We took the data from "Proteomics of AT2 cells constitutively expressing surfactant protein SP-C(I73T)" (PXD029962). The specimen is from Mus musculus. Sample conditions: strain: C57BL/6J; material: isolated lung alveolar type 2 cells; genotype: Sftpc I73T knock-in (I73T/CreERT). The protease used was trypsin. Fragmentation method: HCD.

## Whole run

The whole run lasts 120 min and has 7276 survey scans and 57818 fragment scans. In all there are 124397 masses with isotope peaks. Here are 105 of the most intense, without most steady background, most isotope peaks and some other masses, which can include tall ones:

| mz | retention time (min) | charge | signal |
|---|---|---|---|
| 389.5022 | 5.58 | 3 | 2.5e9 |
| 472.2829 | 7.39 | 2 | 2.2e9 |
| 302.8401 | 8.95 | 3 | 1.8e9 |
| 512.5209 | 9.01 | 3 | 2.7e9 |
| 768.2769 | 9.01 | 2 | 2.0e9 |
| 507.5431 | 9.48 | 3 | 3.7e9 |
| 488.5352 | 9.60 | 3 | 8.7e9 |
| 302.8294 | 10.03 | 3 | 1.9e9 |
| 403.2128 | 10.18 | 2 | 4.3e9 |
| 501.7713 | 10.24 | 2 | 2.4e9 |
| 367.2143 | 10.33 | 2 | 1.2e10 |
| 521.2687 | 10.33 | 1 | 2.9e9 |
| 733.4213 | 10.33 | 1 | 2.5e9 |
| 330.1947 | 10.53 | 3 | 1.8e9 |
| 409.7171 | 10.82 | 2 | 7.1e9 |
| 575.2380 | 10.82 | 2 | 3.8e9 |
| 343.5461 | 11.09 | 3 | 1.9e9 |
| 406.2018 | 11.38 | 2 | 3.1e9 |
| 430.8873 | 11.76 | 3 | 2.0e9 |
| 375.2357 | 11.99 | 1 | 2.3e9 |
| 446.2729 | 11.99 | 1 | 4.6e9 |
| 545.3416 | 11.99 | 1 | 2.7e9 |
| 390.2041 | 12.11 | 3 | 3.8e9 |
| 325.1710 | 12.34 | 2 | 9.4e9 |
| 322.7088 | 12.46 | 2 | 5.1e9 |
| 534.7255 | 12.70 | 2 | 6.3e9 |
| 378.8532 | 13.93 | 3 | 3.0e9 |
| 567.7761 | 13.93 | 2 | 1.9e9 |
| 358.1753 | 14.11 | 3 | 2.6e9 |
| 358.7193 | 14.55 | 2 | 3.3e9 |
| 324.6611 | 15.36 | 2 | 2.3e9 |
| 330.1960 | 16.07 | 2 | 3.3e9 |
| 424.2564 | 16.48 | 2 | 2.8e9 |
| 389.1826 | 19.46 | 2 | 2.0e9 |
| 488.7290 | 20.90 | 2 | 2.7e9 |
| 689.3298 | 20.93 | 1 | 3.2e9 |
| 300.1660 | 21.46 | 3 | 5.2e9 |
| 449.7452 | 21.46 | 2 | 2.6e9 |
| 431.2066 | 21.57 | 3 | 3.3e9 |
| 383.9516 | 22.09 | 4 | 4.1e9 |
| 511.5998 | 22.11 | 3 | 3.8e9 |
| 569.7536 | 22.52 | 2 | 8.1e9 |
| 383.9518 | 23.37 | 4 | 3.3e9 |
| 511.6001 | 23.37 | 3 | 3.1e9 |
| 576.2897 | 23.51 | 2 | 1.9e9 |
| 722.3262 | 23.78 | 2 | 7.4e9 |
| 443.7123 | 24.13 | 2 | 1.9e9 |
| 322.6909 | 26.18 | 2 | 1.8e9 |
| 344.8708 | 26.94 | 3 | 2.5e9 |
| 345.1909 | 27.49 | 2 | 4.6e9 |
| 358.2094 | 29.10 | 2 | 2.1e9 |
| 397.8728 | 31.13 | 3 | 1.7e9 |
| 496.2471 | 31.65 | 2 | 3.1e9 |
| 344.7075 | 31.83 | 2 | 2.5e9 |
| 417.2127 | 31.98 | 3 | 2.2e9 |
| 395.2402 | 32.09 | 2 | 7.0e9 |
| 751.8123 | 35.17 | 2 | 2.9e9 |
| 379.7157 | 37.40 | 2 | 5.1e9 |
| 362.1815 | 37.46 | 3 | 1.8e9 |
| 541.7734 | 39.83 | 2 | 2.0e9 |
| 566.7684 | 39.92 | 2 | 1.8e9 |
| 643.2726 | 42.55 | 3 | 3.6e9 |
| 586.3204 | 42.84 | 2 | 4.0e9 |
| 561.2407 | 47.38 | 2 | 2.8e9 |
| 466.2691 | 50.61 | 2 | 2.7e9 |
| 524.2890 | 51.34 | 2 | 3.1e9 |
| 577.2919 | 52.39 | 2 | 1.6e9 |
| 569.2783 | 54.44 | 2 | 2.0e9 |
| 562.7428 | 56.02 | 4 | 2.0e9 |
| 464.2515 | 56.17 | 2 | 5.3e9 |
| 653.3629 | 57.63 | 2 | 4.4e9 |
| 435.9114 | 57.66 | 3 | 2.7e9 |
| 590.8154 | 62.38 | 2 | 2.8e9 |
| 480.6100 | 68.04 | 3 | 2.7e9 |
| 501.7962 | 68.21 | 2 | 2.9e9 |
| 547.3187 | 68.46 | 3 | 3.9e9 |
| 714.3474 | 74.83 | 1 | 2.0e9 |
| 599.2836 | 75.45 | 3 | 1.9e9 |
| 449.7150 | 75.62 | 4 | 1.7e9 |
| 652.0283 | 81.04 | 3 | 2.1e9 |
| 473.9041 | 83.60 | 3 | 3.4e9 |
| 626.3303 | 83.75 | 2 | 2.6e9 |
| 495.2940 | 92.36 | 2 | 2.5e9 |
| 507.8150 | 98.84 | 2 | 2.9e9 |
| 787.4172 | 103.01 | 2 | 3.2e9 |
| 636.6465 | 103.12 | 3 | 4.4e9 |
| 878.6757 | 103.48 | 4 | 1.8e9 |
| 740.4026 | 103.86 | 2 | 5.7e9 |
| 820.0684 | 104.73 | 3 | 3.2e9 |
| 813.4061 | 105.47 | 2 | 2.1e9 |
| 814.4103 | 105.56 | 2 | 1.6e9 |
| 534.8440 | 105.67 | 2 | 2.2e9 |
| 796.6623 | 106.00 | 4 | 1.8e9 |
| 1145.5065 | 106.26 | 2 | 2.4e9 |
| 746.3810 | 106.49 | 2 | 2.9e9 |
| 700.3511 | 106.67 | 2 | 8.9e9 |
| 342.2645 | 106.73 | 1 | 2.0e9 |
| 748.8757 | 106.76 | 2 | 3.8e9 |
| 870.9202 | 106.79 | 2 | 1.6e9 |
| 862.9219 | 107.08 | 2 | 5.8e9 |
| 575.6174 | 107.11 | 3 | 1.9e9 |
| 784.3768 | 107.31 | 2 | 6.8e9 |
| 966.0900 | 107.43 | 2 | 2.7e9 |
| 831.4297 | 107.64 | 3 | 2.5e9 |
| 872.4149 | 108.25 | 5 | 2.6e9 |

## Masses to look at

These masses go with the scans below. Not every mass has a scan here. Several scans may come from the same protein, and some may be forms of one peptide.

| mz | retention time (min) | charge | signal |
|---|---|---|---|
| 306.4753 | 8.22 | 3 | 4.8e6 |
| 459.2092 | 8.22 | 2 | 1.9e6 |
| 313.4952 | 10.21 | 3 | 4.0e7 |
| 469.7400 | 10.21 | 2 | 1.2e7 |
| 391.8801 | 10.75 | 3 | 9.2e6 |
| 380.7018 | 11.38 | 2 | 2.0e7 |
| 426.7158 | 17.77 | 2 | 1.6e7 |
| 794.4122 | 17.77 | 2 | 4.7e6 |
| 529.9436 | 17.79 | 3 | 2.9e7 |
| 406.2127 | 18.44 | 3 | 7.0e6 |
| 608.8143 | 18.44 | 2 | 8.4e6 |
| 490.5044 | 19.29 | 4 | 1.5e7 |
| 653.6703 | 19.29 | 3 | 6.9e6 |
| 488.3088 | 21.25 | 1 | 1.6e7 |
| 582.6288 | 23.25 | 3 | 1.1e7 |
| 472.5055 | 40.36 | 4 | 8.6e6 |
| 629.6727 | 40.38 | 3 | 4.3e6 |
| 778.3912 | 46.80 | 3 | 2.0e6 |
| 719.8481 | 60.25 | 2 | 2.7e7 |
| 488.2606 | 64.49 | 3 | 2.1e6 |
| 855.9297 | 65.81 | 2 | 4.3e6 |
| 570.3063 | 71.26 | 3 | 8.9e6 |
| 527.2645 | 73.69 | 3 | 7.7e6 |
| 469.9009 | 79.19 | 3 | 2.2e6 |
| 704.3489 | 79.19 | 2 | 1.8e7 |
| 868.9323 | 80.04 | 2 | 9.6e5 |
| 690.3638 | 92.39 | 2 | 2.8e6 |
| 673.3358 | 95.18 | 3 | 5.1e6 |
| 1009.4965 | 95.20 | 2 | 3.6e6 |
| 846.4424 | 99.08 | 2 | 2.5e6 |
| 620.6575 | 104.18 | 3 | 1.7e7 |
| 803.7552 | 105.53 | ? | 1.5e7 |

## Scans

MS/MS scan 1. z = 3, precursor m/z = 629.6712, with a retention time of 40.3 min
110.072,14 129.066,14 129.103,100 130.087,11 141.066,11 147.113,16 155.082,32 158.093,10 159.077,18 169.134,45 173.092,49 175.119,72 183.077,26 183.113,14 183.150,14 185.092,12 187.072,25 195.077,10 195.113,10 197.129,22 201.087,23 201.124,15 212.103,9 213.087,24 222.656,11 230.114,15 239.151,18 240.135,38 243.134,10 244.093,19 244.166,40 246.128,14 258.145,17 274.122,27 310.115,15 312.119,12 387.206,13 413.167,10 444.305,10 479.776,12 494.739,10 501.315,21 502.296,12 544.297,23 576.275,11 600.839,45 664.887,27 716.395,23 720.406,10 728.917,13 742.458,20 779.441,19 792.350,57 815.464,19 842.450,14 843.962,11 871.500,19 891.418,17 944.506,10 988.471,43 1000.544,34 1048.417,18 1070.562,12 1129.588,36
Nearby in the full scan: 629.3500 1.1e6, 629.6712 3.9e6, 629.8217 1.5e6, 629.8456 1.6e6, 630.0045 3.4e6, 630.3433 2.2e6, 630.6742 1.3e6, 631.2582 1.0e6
Shortlist:
1. EAETQKLEVTNAELRR (prob. 99%)
Assignments: y1+ (175.119), y3+ (444.305), y3++ (222.656), y8++ (479.776), y9++ (544.297), y10++ (600.839), y11++ (664.887), y12++ (728.917), y13++ (779.441), y14++ (843.962), b2+ (201.087), y1-NH3+ (158.093), y7-NH3+ (842.450), y9-NH3+ (1070.562), y12-NH3++ (720.406), b2-H2O+ (183.077), b3-H2O+ (312.119), b4-H2O+ (413.167), a2+ (173.092)
Probable co-eluting peptide: VGIPVTDENGTR, 2+, precursor 629.32. Ions: y5+ (576.275), y7+ (792.350), y8+ (891.418), y9+ (988.471)

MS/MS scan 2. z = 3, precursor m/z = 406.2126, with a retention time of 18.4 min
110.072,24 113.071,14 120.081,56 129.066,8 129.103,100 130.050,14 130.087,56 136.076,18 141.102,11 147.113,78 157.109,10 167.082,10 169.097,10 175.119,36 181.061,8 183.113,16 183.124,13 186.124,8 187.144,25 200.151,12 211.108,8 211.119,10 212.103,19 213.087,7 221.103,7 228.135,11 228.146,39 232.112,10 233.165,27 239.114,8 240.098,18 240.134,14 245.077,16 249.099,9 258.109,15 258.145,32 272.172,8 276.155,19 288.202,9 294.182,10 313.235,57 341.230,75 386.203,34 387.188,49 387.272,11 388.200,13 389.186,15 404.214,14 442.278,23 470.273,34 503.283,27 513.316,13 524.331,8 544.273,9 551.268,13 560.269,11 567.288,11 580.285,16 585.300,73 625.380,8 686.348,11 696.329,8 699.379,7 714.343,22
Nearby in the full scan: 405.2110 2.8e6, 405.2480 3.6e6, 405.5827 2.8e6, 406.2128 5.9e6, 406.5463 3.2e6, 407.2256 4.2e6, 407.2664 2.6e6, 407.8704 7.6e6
Shortlist:
1. RALEDEVQEK (prob. 99%)
Assignments: y1+ (147.113), y2+ (276.155), y3+ (404.214), y4+ (503.283), b2+ (228.146), b3+ (341.230), b4+ (470.273), b5+ (585.300), b6+ (714.343), y1-H2O+ (129.103), y1-NH3+ (130.087), y2-H2O+ (258.145), y3-H2O+ (386.203), y3-NH3+ (387.188), b2-NH3+ (211.119), b5-H2O+ (567.288), b6-H2O+ (696.329), a2+ (200.151), a3+ (313.235), a4+ (442.278), a6+ (686.348), internal VQ (228.135), internal QE-H2O (240.098), internal ED (245.077), internal QE (258.109)

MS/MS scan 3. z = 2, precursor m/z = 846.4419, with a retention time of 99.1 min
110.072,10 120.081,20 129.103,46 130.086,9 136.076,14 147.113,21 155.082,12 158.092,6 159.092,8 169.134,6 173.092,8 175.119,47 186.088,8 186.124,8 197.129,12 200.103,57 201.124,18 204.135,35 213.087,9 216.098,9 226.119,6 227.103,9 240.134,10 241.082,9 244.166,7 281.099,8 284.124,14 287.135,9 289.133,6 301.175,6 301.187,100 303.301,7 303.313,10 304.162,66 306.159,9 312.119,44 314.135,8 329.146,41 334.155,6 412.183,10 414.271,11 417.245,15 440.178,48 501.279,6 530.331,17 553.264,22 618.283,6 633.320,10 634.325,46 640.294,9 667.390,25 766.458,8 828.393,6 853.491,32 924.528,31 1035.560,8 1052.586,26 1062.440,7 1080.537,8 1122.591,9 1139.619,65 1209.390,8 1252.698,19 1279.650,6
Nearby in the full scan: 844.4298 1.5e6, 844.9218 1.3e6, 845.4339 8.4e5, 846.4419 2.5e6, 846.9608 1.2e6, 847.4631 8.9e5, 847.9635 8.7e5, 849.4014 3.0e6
Shortlist:
1. [Gln->pyro-Glu]-QEAQLSQASVHLLER (prob. 99%)
Assignments: y1+ (175.119), y2+ (304.162), y3+ (417.245), y4+ (530.331), y5+ (667.390), y6+ (766.458), y7+ (853.491), y8+ (924.528), y9+ (1052.586), y10+ (1139.619), y11+ (1252.698), b2+ (241.082), b3+ (312.119), b4+ (440.178), b5+ (553.264), b6+ (640.294), y1-NH3+ (158.092), y2-NH3+ (287.135), y9-NH3+ (1035.560), y10-NH3+ (1122.591), a2+ (213.087), a3+ (284.124), a4+ (412.183), internal AQ (200.103), internal LS (201.124), internal SQ (216.098), internal EAQ (329.146), Imm-H (110.072)

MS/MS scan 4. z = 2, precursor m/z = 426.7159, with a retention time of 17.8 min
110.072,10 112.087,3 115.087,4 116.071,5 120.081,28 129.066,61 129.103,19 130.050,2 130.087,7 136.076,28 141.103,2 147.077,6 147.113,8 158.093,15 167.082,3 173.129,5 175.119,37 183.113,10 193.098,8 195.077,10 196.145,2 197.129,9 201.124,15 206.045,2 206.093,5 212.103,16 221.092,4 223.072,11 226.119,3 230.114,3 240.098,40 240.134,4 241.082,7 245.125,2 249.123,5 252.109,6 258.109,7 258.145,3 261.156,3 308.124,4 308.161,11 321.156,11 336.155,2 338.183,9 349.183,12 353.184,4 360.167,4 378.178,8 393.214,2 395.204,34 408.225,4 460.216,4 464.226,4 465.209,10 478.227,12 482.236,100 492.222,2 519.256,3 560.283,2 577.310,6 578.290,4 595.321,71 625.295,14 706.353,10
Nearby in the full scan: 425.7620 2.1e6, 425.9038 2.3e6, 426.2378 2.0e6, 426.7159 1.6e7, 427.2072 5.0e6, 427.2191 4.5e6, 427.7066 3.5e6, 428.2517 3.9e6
Shortlist:
1. EQLSGYR (prob. 99%)
Assignments: y1+ (175.119), y2+ (338.183), y3+ (395.204), y4+ (482.236), y5+ (595.321), b2+ (258.109), y1-NH3+ (158.093), y2-NH3+ (321.156), y3-NH3+ (378.178), y4-H2O+ (464.226), y4-NH3+ (465.209), y5-H2O+ (577.310), y5-NH3+ (578.290), y6-NH3+ (706.353), b2-H2O+ (240.098), b2-NH3+ (241.082), b3-H2O+ (353.184), a2+ (230.114), internal LS-CO (173.129), internal LS-H2O (183.113), internal GY-CO (193.098), internal LS (201.124), internal GY (221.092), internal LSG-H2O (240.134), internal LSG (258.145), internal SGY (308.124), Imm-R-NH3 (112.087), Imm-Y (136.076)

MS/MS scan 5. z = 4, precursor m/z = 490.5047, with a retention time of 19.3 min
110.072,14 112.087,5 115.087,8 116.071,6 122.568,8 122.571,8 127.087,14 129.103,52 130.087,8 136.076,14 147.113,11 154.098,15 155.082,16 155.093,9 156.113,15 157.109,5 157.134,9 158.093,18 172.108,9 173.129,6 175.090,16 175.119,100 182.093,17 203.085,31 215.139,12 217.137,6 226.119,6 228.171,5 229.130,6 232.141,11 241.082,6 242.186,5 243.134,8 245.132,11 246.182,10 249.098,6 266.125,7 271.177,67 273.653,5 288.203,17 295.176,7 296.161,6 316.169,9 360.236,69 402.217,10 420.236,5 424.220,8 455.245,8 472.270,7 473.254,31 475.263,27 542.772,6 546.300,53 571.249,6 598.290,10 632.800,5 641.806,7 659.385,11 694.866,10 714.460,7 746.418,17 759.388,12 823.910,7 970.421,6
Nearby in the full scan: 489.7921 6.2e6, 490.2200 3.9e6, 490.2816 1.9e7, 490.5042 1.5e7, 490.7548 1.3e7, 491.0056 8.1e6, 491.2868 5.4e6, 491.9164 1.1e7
Shortlist:
1. QALEESSRPSQSLADKGR (prob. 99%)
Assignments: y1+ (175.119), y2+ (232.141), y3+ (360.236), y4+ (475.263), y5+ (546.300), y5++ (273.653), y6+ (659.385), y7+ (746.418), y13++ (694.866), y14++ (759.388), y15++ (823.910), y1-H2O+ (157.109), y1-NH3+ (158.093), y4-H2O++ (229.130), b2-H2O+ (182.093), b3-H2O+ (295.176), b3-NH3+ (296.161), b4-H2O+ (424.220), b11-H2O++ (598.290), b12-H2O++ (641.806), a2+ (172.108), internal LE-CO (215.139), internal LE (243.134), Imm-R-NH3 (112.087)

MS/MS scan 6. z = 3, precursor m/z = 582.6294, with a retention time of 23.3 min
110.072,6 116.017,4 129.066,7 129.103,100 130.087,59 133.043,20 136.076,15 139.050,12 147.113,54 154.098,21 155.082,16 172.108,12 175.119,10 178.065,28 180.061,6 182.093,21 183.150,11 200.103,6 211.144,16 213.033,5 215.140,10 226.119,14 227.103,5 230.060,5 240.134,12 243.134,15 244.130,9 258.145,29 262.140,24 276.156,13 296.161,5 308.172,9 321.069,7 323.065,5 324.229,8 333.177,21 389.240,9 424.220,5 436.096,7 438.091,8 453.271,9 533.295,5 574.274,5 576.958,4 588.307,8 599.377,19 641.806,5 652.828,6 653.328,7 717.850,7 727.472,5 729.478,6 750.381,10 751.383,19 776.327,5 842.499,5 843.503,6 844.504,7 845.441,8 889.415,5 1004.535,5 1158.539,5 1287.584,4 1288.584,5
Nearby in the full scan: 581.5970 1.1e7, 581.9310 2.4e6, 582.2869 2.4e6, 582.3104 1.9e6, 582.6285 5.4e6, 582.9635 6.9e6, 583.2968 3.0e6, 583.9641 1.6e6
Relative to scan 5, this peptide measures about 213.12 Da lighter. Moved by the same mass, divided by the ion's charge: scan 5's y3+ to 147.113 (y1+ here), y4+ to 262.140 (y2+ here), y5+ to 333.177 (y3+ here), y7+ to 533.295 (y5+ here), y13++ to 588.307 (y11++ here).
Shortlist:
1. QALEESSRPSQSLADK (prob. 99%)
Assignments: y1+ (147.113), y2+ (262.140), y3+ (333.177), y5+ (533.295), y8+ (845.441), y11++ (588.307), y12++ (652.828), b2+ (200.103), y1-H2O+ (129.103), y1-NH3+ (130.087), y2-H2O+ (244.130), y5-H2O++ (258.145), b2-H2O+ (182.093), b3-NH3+ (296.161), b4-H2O+ (424.220), b12-H2O++ (641.806), a2+ (172.108), parent-NH3+++ (576.958), y12++ isotope (653.328)

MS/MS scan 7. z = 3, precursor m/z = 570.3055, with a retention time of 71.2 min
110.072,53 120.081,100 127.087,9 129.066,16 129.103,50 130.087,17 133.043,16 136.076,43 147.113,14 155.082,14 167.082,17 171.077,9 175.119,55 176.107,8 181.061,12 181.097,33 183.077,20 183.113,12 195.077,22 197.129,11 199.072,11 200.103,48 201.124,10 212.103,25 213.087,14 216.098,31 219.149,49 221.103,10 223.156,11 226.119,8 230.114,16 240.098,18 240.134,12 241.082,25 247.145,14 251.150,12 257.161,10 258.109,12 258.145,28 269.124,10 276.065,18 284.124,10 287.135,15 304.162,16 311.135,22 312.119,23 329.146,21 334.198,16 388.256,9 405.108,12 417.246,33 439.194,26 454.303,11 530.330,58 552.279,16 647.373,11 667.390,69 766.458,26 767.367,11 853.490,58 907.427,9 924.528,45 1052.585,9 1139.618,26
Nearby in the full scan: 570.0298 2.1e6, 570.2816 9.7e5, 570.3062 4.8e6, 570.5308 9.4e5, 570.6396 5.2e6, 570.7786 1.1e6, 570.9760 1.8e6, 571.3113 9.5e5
Against scan 3, this peptide measures about 17.03 Da heavier. The peaks in common include scan 3's y3+, y4+, y5+, y6+, y7+, y8+, y9+ and y10+. Shifted by that mass: that scan's b2+ to 258.109, b3+ to 329.146.
Shortlist:
1. QEAQLSQASVHLLER (prob. 99%)
Assignments: y1+ (175.119), y2+ (304.162), y3+ (417.246), y4+ (530.330), y5+ (667.390), y5++ (334.198), y6+ (766.458), y7+ (853.490), y8+ (924.528), y9+ (1052.585), y10+ (1139.618), b2+ (258.109), b3+ (329.146), y2-NH3+ (287.135), b2-H2O+ (240.098), b2-NH3+ (241.082), b3-H2O+ (311.135), b3-NH3+ (312.119), b4-H2O+ (439.194), b5-H2O+ (552.279), b7-H2O+ (767.367), a2+ (230.114), internal LS-H2O (183.113), internal AQ (200.103), internal LS (201.124), internal SQ (216.098), internal HL-CO (223.156), internal ASV-H2O (240.134), internal HL (251.150), internal ASV (258.145), Imm-H (110.072)

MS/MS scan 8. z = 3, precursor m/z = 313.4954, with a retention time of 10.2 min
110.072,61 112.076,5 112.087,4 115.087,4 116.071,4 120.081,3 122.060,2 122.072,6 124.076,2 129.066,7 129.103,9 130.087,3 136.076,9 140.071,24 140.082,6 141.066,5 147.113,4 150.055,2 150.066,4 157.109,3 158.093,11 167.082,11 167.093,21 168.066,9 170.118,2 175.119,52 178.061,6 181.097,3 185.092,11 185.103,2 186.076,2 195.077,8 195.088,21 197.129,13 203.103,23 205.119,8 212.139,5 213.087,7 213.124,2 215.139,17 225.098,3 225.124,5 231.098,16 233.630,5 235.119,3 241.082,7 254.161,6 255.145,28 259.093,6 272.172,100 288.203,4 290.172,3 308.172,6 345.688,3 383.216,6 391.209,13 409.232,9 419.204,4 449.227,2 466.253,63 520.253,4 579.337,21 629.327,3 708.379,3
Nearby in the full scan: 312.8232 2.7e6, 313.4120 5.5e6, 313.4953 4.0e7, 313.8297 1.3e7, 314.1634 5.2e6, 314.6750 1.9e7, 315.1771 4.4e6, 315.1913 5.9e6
Shortlist:
1. TEELGHPR (prob. 99%)
Assignments: y1+ (175.119), y2+ (272.172), y3+ (409.232), y3++ (205.119), y4+ (466.253), y4++ (233.630), y5+ (579.337), y5++ (290.172), y6+ (708.379), b2+ (231.098), y1-H2O+ (157.109), y1-NH3+ (158.093), y2-H2O+ (254.161), y2-NH3+ (255.145), y4-NH3+ (449.227), y6-H2O++ (345.688), b2-H2O+ (213.087), a2+ (203.103), internal GH-CO (167.093), internal GH (195.088), internal HP (235.119), internal EE-H2O (241.082), internal EE (259.093), internal LGH (308.172), Imm-H (110.072), Imm-R-NH3 (112.087)

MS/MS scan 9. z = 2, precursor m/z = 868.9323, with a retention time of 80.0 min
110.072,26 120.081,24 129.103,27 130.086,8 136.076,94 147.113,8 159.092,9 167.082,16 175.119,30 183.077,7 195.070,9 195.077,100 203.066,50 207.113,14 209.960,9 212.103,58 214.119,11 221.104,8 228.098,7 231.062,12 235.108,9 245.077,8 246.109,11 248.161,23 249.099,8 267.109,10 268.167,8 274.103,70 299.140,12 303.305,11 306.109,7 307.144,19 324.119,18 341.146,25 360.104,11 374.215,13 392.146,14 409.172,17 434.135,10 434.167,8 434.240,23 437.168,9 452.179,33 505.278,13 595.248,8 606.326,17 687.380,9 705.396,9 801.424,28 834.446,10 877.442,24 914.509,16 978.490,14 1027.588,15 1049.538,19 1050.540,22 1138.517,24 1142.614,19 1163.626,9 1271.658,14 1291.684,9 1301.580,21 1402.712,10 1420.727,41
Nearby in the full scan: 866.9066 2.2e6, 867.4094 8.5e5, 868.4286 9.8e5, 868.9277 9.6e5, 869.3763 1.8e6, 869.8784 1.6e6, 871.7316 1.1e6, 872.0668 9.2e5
Shortlist:
1. AQEHEDLLGQLEAQR (prob. 90%)
Assignments: y1+ (175.119), y3+ (374.215), y7+ (801.424), y8+ (914.509), y9+ (1027.588), y10+ (1142.614), y11+ (1271.658), b5+ (595.248), b2-NH3+ (183.077), Imm-H (110.072)
Probable co-eluting peptide: SDAYYC[Carbamidomethyl]TGDVTAWTK, 2+, precursor 869.38. Ions: y1+ (147.113), b2+ (203.066), y2+ (248.161), b3+ (274.103), y3+ (434.240), b4+ (437.168), y4+ (505.278), y5+ (606.326), y6+ (705.396), y8+ (877.442), y9+ (978.490), y10+ (1138.517), y11+ (1301.580)

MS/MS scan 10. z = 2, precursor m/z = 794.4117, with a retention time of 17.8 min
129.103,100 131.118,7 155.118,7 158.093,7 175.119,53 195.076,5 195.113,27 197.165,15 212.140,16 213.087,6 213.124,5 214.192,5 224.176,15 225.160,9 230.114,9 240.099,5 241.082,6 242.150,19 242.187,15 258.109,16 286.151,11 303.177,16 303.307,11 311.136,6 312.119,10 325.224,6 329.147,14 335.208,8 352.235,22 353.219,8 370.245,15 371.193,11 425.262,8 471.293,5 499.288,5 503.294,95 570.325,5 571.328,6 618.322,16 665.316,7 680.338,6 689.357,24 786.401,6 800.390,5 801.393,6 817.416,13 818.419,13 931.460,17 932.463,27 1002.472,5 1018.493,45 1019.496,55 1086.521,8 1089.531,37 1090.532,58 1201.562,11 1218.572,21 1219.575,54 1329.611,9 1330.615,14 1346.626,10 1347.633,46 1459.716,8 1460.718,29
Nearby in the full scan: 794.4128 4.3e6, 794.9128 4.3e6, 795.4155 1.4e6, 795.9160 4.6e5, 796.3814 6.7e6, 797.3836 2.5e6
Shortlist:
1. KLQEASNQADSLQR (prob. 99%)
Assignments: y1+ (175.119), y2+ (303.177), y4+ (503.294), y5+ (618.322), y6+ (689.357), y7+ (817.416), y8+ (931.460), y9+ (1018.493), y10+ (1089.531), y11+ (1218.572), y12+ (1346.626), y13+ (1459.716), b2+ (242.187), b3+ (370.245), b4+ (499.288), b5+ (570.325), y1-NH3+ (158.093), y2-NH3+ (286.151), y7-NH3+ (800.390), y12-NH3+ (1329.611), b2-H2O+ (224.176), b2-NH3+ (225.160), b3-H2O+ (352.235), b3-NH3+ (353.219), a2+ (214.192), a4+ (471.293), internal QE-CO (230.114), internal QE-H2O (240.099), internal LQ (242.150), internal QE (258.109), internal QEA-H2O (311.136), internal QEA (329.147), internal LQE (371.193), y7+ isotope (818.419), y9+ isotope (1019.496), y12-NH3+ isotope (1330.615)

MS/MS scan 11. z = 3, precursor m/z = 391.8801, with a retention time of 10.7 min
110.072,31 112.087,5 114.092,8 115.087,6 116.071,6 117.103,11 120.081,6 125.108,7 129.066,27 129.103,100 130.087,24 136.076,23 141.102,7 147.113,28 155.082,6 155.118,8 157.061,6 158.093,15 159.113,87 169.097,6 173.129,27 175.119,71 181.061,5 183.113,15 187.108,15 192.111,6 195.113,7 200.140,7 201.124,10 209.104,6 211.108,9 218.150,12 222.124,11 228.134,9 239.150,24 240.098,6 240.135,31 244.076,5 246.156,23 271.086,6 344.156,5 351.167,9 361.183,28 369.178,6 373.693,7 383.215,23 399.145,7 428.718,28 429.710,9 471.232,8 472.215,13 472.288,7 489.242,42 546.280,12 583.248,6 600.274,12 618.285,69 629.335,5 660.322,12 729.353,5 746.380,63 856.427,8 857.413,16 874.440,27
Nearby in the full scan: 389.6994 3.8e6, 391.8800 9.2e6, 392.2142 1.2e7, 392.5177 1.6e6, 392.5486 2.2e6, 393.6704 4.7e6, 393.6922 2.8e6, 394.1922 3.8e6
Shortlist:
1. LSVQKEQGER (prob. 99%)
Assignments: y1+ (175.119), y3+ (361.183), y4+ (489.242), y5+ (618.285), y6+ (746.380), y6++ (373.693), y7+ (874.440), b2+ (201.124), y1-NH3+ (158.093), y3-NH3+ (344.156), y4-H2O+ (471.232), y4-NH3+ (472.215), y5-H2O+ (600.274), y6-NH3+ (729.353), y7-H2O+ (856.427), y7-NH3+ (857.413), y7-H2O++ (428.718), b2-H2O+ (183.113), a2+ (173.129), internal SV-CO (159.113), internal SV-H2O (169.097), internal SV (187.108), internal VQ-CO (200.140), internal VQ (228.134), Imm-R-NH3 (112.087)

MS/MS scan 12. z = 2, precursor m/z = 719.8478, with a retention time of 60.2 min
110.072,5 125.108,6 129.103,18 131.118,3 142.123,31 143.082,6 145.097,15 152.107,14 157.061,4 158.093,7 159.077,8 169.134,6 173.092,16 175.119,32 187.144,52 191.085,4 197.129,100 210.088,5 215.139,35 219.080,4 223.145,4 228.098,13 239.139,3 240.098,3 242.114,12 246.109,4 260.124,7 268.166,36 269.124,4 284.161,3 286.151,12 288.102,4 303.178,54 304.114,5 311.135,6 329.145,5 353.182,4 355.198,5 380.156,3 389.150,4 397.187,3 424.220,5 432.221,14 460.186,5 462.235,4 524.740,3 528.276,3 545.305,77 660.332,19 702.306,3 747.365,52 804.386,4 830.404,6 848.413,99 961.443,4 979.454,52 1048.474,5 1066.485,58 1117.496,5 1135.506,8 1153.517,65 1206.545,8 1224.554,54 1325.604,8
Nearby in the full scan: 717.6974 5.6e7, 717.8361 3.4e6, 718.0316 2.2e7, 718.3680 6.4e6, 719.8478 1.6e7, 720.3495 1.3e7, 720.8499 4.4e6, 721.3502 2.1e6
Shortlist:
1. LTASSMTSDLEQR (prob. 99%)
Assignments: y1+ (175.119), y2+ (303.178), y3+ (432.221), y4+ (545.305), y5+ (660.332), y6+ (747.365), y7+ (848.413), y8+ (979.454), y9+ (1066.485), y10+ (1153.517), y11+ (1224.554), y12+ (1325.604), b2+ (215.139), y1-NH3+ (158.093), y2-NH3+ (286.151), y4-NH3+ (528.276), y7-H2O+ (830.404), y8-H2O+ (961.443), y9-H2O+ (1048.474), y9-H2O++ (524.740), y10-H2O+ (1135.506), y11-H2O+ (1206.545), b2-H2O+ (197.129), b3-H2O+ (268.166), b4-H2O+ (355.198), a2+ (187.144), internal TA-CO (145.097), internal AS (159.077), internal TA (173.092), internal SM-CO (191.085), internal SM (219.080), internal ASS-H2O (228.098), internal TAS-H2O (242.114), internal ASS (246.109), internal TAS (260.124), internal TSD (304.114)

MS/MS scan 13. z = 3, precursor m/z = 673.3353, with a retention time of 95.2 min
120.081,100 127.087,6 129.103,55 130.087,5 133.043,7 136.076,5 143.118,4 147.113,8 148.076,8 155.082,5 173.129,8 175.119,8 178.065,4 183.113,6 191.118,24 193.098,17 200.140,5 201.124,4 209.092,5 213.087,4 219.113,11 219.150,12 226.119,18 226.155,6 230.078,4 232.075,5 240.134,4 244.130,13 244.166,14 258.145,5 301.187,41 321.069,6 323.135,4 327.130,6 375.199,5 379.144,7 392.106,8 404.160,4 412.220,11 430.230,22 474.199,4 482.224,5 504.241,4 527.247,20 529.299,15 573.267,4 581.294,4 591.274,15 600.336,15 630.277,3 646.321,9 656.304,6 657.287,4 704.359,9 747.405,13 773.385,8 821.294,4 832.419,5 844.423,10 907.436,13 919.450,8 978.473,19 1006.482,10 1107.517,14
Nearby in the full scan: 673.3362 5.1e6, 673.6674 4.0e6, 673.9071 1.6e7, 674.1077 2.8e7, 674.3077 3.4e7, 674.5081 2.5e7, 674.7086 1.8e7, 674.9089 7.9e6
Shortlist:
1. DNSGIQVANLSSQLSEAER (prob. 90%)
Assignments: y1+ (175.119), y3+ (375.199), y4+ (504.241), y5+ (591.274), y6+ (704.359), y7+ (832.419), y8+ (919.450), y9+ (1006.482), b2+ (230.078), y5-H2O+ (573.267)

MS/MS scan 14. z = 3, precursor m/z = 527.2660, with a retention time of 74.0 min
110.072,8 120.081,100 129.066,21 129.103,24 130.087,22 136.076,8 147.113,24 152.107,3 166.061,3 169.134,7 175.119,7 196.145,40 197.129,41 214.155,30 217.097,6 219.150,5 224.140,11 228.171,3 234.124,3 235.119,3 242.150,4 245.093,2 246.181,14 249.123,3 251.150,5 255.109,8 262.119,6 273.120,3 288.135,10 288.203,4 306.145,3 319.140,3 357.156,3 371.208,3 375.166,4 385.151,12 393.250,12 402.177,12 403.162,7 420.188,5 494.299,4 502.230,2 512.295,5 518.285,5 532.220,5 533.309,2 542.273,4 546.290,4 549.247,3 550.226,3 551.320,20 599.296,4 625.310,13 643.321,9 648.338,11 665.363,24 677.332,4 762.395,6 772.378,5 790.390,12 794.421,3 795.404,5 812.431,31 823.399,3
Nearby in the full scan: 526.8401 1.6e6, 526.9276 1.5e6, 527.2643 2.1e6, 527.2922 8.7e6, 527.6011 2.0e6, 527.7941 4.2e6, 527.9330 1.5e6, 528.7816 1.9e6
Shortlist:
1. LHMAC[Carbamidomethyl]LNLDSHLR (prob. 90%)
Assignments: y1+ (175.119), y2+ (288.203), y4+ (512.295), b2+ (251.150), parent++ (790.390), Imm-H (110.072)
Probable co-eluting peptide: QIFNGTFVK, 2+, precursor 527.29. Ions: y1+ (147.113), b2+ (242.150), y2+ (246.181), y3+ (393.250), y4+ (494.299), y5+ (551.320), y6+ (665.363), y7+ (812.431)

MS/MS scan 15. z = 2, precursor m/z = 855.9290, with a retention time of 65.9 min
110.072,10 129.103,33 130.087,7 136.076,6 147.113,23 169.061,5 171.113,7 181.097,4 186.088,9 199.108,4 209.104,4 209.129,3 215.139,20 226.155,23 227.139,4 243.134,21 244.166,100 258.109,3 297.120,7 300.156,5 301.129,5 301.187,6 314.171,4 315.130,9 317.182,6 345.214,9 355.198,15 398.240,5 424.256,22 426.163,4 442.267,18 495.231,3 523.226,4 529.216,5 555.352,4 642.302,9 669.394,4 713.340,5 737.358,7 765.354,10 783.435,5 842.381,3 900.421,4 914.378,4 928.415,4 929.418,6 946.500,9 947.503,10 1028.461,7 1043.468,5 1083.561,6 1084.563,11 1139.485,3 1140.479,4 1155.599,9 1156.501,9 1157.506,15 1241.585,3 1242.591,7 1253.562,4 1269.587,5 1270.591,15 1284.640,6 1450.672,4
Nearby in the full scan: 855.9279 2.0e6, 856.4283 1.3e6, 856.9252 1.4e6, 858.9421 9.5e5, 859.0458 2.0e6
Shortlist:
1. LEGQEAHYNNLPTPK (prob. 99%)
Assignments: y1+ (147.113), y2+ (244.166), y3+ (345.214), y4+ (442.267), y5+ (555.352), y6+ (669.394), y7+ (783.435), y8+ (946.500), y9+ (1083.561), b2+ (243.134), b3+ (300.156), b7+ (765.354), b8+ (928.415), b10+ (1156.501), b11+ (1269.587), y1-H2O+ (129.103), y1-NH3+ (130.087), y2-H2O+ (226.155), y2-NH3+ (227.139), y4-H2O+ (424.256), b10-NH3+ (1139.485), b13-NH3+ (1450.672), a2+ (215.139), a7+ (737.358), a8+ (900.421), a11+ (1241.585), internal PT-CO (171.113), internal PT-H2O (181.097), internal GQ (186.088), internal PT (199.108), internal AH (209.104), internal QE (258.109), internal EGQ-H2O (297.120), internal HY (301.129), internal EGQ (315.130), internal HYNN (529.216), Imm-H (110.072), Imm-Y (136.076), y8+ isotope (947.503), b10-NH3+ isotope (1140.479)

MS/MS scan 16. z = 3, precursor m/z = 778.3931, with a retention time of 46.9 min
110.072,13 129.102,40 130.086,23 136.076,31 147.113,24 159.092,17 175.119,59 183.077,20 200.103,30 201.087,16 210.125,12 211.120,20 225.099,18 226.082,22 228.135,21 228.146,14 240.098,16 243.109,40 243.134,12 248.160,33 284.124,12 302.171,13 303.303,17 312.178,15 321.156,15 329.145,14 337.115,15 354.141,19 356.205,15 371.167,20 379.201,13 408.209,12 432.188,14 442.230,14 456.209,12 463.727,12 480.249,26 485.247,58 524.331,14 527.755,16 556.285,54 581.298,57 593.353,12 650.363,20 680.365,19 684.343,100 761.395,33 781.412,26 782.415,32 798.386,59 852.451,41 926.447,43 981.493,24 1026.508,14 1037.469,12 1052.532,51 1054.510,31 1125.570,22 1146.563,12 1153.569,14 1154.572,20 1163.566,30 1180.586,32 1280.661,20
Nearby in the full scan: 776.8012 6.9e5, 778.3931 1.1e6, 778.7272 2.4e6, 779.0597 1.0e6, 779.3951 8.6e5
Shortlist:
1. ARQEAQNQQVQAEATVTTMTK (prob. 99%)
Assignments: y1+ (147.113), y2+ (248.160), y3+ (379.201), y4+ (480.249), y5+ (581.298), y6+ (680.365), y7+ (781.412), y8+ (852.451), y9+ (981.493), y10+ (1052.532), y11+ (1180.586), b2+ (228.146), b3+ (356.205), b4+ (485.247), b5+ (556.285), b6+ (684.343), b7+ (798.386), b8+ (926.447), b8++ (463.727), b9+ (1054.510), b9++ (527.755), b10+ (1153.569), y1-H2O+ (129.102), y1-NH3+ (130.086), y11-NH3+ (1163.566), b2-NH3+ (211.120), b9-NH3+ (1037.469), a9+ (1026.508), a10+ (1125.570), internal EA-H2O (183.077), internal AQ (200.103), internal EA (201.087), internal QV (228.135), internal QN (243.109), internal TVT (302.171), internal QEA (329.145), internal QNQ (371.167)

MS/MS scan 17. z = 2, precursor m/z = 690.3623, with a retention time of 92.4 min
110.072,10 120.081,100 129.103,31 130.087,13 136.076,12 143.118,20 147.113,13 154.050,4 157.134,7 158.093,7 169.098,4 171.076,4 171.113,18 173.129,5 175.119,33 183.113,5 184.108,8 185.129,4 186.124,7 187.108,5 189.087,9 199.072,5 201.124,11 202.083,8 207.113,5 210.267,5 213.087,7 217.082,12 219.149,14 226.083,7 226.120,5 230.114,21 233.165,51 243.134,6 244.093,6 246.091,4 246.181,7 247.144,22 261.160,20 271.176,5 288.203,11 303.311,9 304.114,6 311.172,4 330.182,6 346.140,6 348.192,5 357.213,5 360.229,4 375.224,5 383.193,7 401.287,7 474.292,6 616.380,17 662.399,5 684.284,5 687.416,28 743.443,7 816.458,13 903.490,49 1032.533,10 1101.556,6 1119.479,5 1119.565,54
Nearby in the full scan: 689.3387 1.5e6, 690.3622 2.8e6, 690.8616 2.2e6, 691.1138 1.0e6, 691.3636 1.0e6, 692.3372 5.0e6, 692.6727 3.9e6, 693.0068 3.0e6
Shortlist:
1. LFSESEASQILR (prob. 99%)
Assignments: y1+ (175.119), y2+ (288.203), y3+ (401.287), y5+ (616.380), y6+ (687.416), y7+ (816.458), y8+ (903.490), y9+ (1032.533), y10+ (1119.565), b2+ (261.160), b3+ (348.192), y1-NH3+ (158.093), y2-NH3+ (271.176), y10-H2O+ (1101.556), b3-H2O+ (330.182), a2+ (233.165), internal SE-CO (189.087), internal SE-H2O (199.072), internal SE (217.082), internal SES (304.114), Imm-F (120.081)

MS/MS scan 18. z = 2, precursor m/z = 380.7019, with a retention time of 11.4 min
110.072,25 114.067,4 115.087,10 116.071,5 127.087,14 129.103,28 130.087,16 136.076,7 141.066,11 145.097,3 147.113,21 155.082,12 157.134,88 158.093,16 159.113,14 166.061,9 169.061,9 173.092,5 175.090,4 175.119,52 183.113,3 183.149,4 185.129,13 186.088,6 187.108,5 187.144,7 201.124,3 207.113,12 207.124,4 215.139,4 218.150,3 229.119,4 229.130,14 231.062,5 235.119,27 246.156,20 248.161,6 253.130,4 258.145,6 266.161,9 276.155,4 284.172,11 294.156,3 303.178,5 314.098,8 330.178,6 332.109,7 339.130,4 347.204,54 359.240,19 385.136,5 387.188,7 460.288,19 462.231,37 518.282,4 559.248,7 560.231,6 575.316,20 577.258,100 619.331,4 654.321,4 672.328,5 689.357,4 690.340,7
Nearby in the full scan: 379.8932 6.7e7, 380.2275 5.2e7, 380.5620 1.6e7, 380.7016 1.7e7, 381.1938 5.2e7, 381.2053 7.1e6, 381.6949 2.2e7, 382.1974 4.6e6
Shortlist:
1. ANDTLAR (prob. 99%)
Assignments: y1+ (175.119), y2+ (246.156), y3+ (359.240), y4+ (460.288), y5+ (575.316), y6+ (689.357), b2+ (186.088), y2-NH3+ (229.130), y6-NH3+ (672.328), b2-NH3+ (169.061), b4-NH3+ (385.136), a2+ (158.093)

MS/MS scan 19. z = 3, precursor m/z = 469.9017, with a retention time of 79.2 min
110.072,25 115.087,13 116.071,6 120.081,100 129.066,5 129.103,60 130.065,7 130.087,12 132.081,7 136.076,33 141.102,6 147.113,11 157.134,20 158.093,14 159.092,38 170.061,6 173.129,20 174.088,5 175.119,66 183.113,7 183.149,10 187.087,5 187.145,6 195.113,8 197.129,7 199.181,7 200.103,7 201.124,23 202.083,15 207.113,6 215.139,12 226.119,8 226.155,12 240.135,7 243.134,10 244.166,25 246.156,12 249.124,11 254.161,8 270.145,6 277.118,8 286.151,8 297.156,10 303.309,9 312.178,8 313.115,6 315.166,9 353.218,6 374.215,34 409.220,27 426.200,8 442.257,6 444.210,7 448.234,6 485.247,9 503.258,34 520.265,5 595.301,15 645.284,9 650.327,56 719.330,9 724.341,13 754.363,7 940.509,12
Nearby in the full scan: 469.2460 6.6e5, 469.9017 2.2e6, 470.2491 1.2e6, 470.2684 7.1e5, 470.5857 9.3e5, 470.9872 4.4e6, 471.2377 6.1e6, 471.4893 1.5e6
Shortlist:
1. NSLENSLFEAQR (prob. 99%)
Assignments: y1+ (175.119), y3+ (374.215), y4+ (503.258), y5+ (650.327), b2+ (202.083), b3+ (315.166), b4+ (444.210), b6+ (645.284), y1-NH3+ (158.093), y2-NH3+ (286.151), y4-H2O+ (485.247), y10-NH3++ (595.301), b3-H2O+ (297.156), b4-H2O+ (426.200), a2+ (174.088), internal SL-CO (173.129), internal SL-H2O (183.113), internal AQ (200.103), internal SL (201.124), internal LE-CO (215.139), internal LE (243.134), internal FE-CO (249.124), internal FE (277.118), Imm-F (120.081)

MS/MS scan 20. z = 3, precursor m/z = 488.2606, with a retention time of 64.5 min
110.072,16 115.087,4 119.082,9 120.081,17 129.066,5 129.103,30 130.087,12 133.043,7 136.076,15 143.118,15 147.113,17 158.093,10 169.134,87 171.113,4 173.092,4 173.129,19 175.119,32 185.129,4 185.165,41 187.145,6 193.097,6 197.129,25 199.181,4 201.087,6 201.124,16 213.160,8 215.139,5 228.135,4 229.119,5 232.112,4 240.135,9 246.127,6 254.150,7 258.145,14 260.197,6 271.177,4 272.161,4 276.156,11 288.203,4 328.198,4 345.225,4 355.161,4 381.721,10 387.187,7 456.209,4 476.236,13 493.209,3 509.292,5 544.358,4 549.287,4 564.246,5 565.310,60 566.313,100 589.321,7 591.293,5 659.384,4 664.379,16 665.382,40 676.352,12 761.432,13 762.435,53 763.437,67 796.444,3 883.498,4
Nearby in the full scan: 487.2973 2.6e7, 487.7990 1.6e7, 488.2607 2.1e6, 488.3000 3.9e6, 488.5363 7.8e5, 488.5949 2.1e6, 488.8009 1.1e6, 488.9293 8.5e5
Shortlist:
1. EKDTLSLSLAEEK (prob. 90%)
Assignments: y1+ (147.113), y2+ (276.156), y4+ (476.236), y5+ (589.321), y6+ (676.352), b2+ (258.145), y1-H2O+ (129.103), y1-NH3+ (130.087), y3-H2O+ (387.187), b2-H2O+ (240.135), b3-H2O+ (355.161), b4-H2O+ (456.209)

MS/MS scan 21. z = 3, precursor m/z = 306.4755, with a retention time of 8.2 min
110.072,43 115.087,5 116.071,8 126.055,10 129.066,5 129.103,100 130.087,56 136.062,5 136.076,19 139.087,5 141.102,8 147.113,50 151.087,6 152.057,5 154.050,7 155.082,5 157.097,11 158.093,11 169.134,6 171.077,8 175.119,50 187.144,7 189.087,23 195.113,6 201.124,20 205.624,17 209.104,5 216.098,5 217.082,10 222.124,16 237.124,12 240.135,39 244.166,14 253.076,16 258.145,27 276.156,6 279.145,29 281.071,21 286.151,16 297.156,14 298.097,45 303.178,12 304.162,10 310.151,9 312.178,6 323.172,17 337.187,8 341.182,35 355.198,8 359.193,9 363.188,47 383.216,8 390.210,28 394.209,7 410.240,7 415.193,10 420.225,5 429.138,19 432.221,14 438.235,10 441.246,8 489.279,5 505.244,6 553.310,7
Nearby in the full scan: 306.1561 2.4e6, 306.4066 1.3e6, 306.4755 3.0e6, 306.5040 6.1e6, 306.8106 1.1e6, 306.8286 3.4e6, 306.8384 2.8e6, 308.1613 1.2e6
Shortlist:
1. C[Carbamidomethyl]HMVSQR (prob. 95%)
Assignments: y1+ (175.119), y2+ (303.178), y3+ (390.210), y4+ (489.279), b2+ (298.097), b3+ (429.138), y1-NH3+ (158.093), y2-NH3+ (286.151), Imm-H (110.072)

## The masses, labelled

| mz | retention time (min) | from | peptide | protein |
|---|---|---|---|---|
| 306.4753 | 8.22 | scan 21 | C[Carbamidomethyl]HMVSQR | Crocc2 |
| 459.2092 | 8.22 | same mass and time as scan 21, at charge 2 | C[Carbamidomethyl]HMVSQR | Crocc2 |
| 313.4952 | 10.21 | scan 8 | TEELGHPR | Ppa2 |
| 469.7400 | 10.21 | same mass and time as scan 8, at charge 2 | TEELGHPR | Ppa2 |
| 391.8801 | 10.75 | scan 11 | LSVQKEQGER | Crocc2 |
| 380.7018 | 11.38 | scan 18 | ANDTLAR | Crocc2 |
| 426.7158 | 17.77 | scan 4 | EQLSGYR | Crocc2 |
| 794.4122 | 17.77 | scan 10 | KLQEASNQADSLQR | Crocc2 |
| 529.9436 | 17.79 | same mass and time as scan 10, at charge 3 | KLQEASNQADSLQR | Crocc2 |
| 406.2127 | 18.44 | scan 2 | RALEDEVQEK | Crocc2 |
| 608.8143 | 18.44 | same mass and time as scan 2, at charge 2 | RALEDEVQEK | Crocc2 |
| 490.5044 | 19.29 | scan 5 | QALEESSRPSQSLADKGR | Crocc2 |
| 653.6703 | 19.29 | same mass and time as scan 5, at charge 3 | QALEESSRPSQSLADKGR | Crocc2 |
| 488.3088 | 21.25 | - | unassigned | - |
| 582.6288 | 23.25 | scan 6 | QALEESSRPSQSLADK | Crocc2 |
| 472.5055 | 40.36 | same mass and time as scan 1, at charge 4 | EAETQKLEVTNAELRR | Crocc2 |
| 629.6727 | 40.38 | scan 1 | EAETQKLEVTNAELRR | Crocc2 |
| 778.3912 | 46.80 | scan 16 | ARQEAQNQQVQAEATVTTMTK | Crocc2 |
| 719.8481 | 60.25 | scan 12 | LTASSMTSDLEQR | Crocc2 |
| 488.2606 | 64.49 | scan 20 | EKDTLSLSLAEEK | Crocc2 |
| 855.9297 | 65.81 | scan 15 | LEGQEAHYNNLPTPK | Krt19 (or a close relative) |
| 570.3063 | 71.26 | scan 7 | QEAQLSQASVHLLER | Crocc2 |
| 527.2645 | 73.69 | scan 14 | LHMAC[Carbamidomethyl]LNLDSHLR | Crocc2 |
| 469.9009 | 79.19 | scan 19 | NSLENSLFEAQR | Crocc2 |
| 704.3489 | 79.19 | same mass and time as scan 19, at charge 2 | NSLENSLFEAQR | Crocc2 |
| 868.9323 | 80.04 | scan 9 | AQEHEDLLGQLEAQR | Crocc2 |
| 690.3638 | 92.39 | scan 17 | LFSESEASQILR | Rps6ka4 |
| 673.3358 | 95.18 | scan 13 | DNSGIQVANLSSQLSEAER | Crocc2 |
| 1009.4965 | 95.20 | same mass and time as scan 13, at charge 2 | DNSGIQVANLSSQLSEAER | Crocc2 |
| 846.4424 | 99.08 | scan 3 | [Gln->pyro-Glu]-QEAQLSQASVHLLER | Crocc2 |
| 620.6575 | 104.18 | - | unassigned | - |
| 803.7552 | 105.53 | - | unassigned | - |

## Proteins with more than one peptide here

- Scans 1, 2, 3, 4, 5, 6, 7, 9, 10, 11, 12, 13, 14, 16, 18, 19, 20 and 21: 17 peptides of Ciliary rootlet coiled-coil protein 2 (Crocc2, F6XLV1). These scans cover residues 120-126, 183-189, 260-285, 321-330, 459-465, 479-508, 528-543, 812-823, 906-918, 992-1012, 1093-1102, 1280-1293, 1413-1431 and 1505-1522 of its 1638 residues.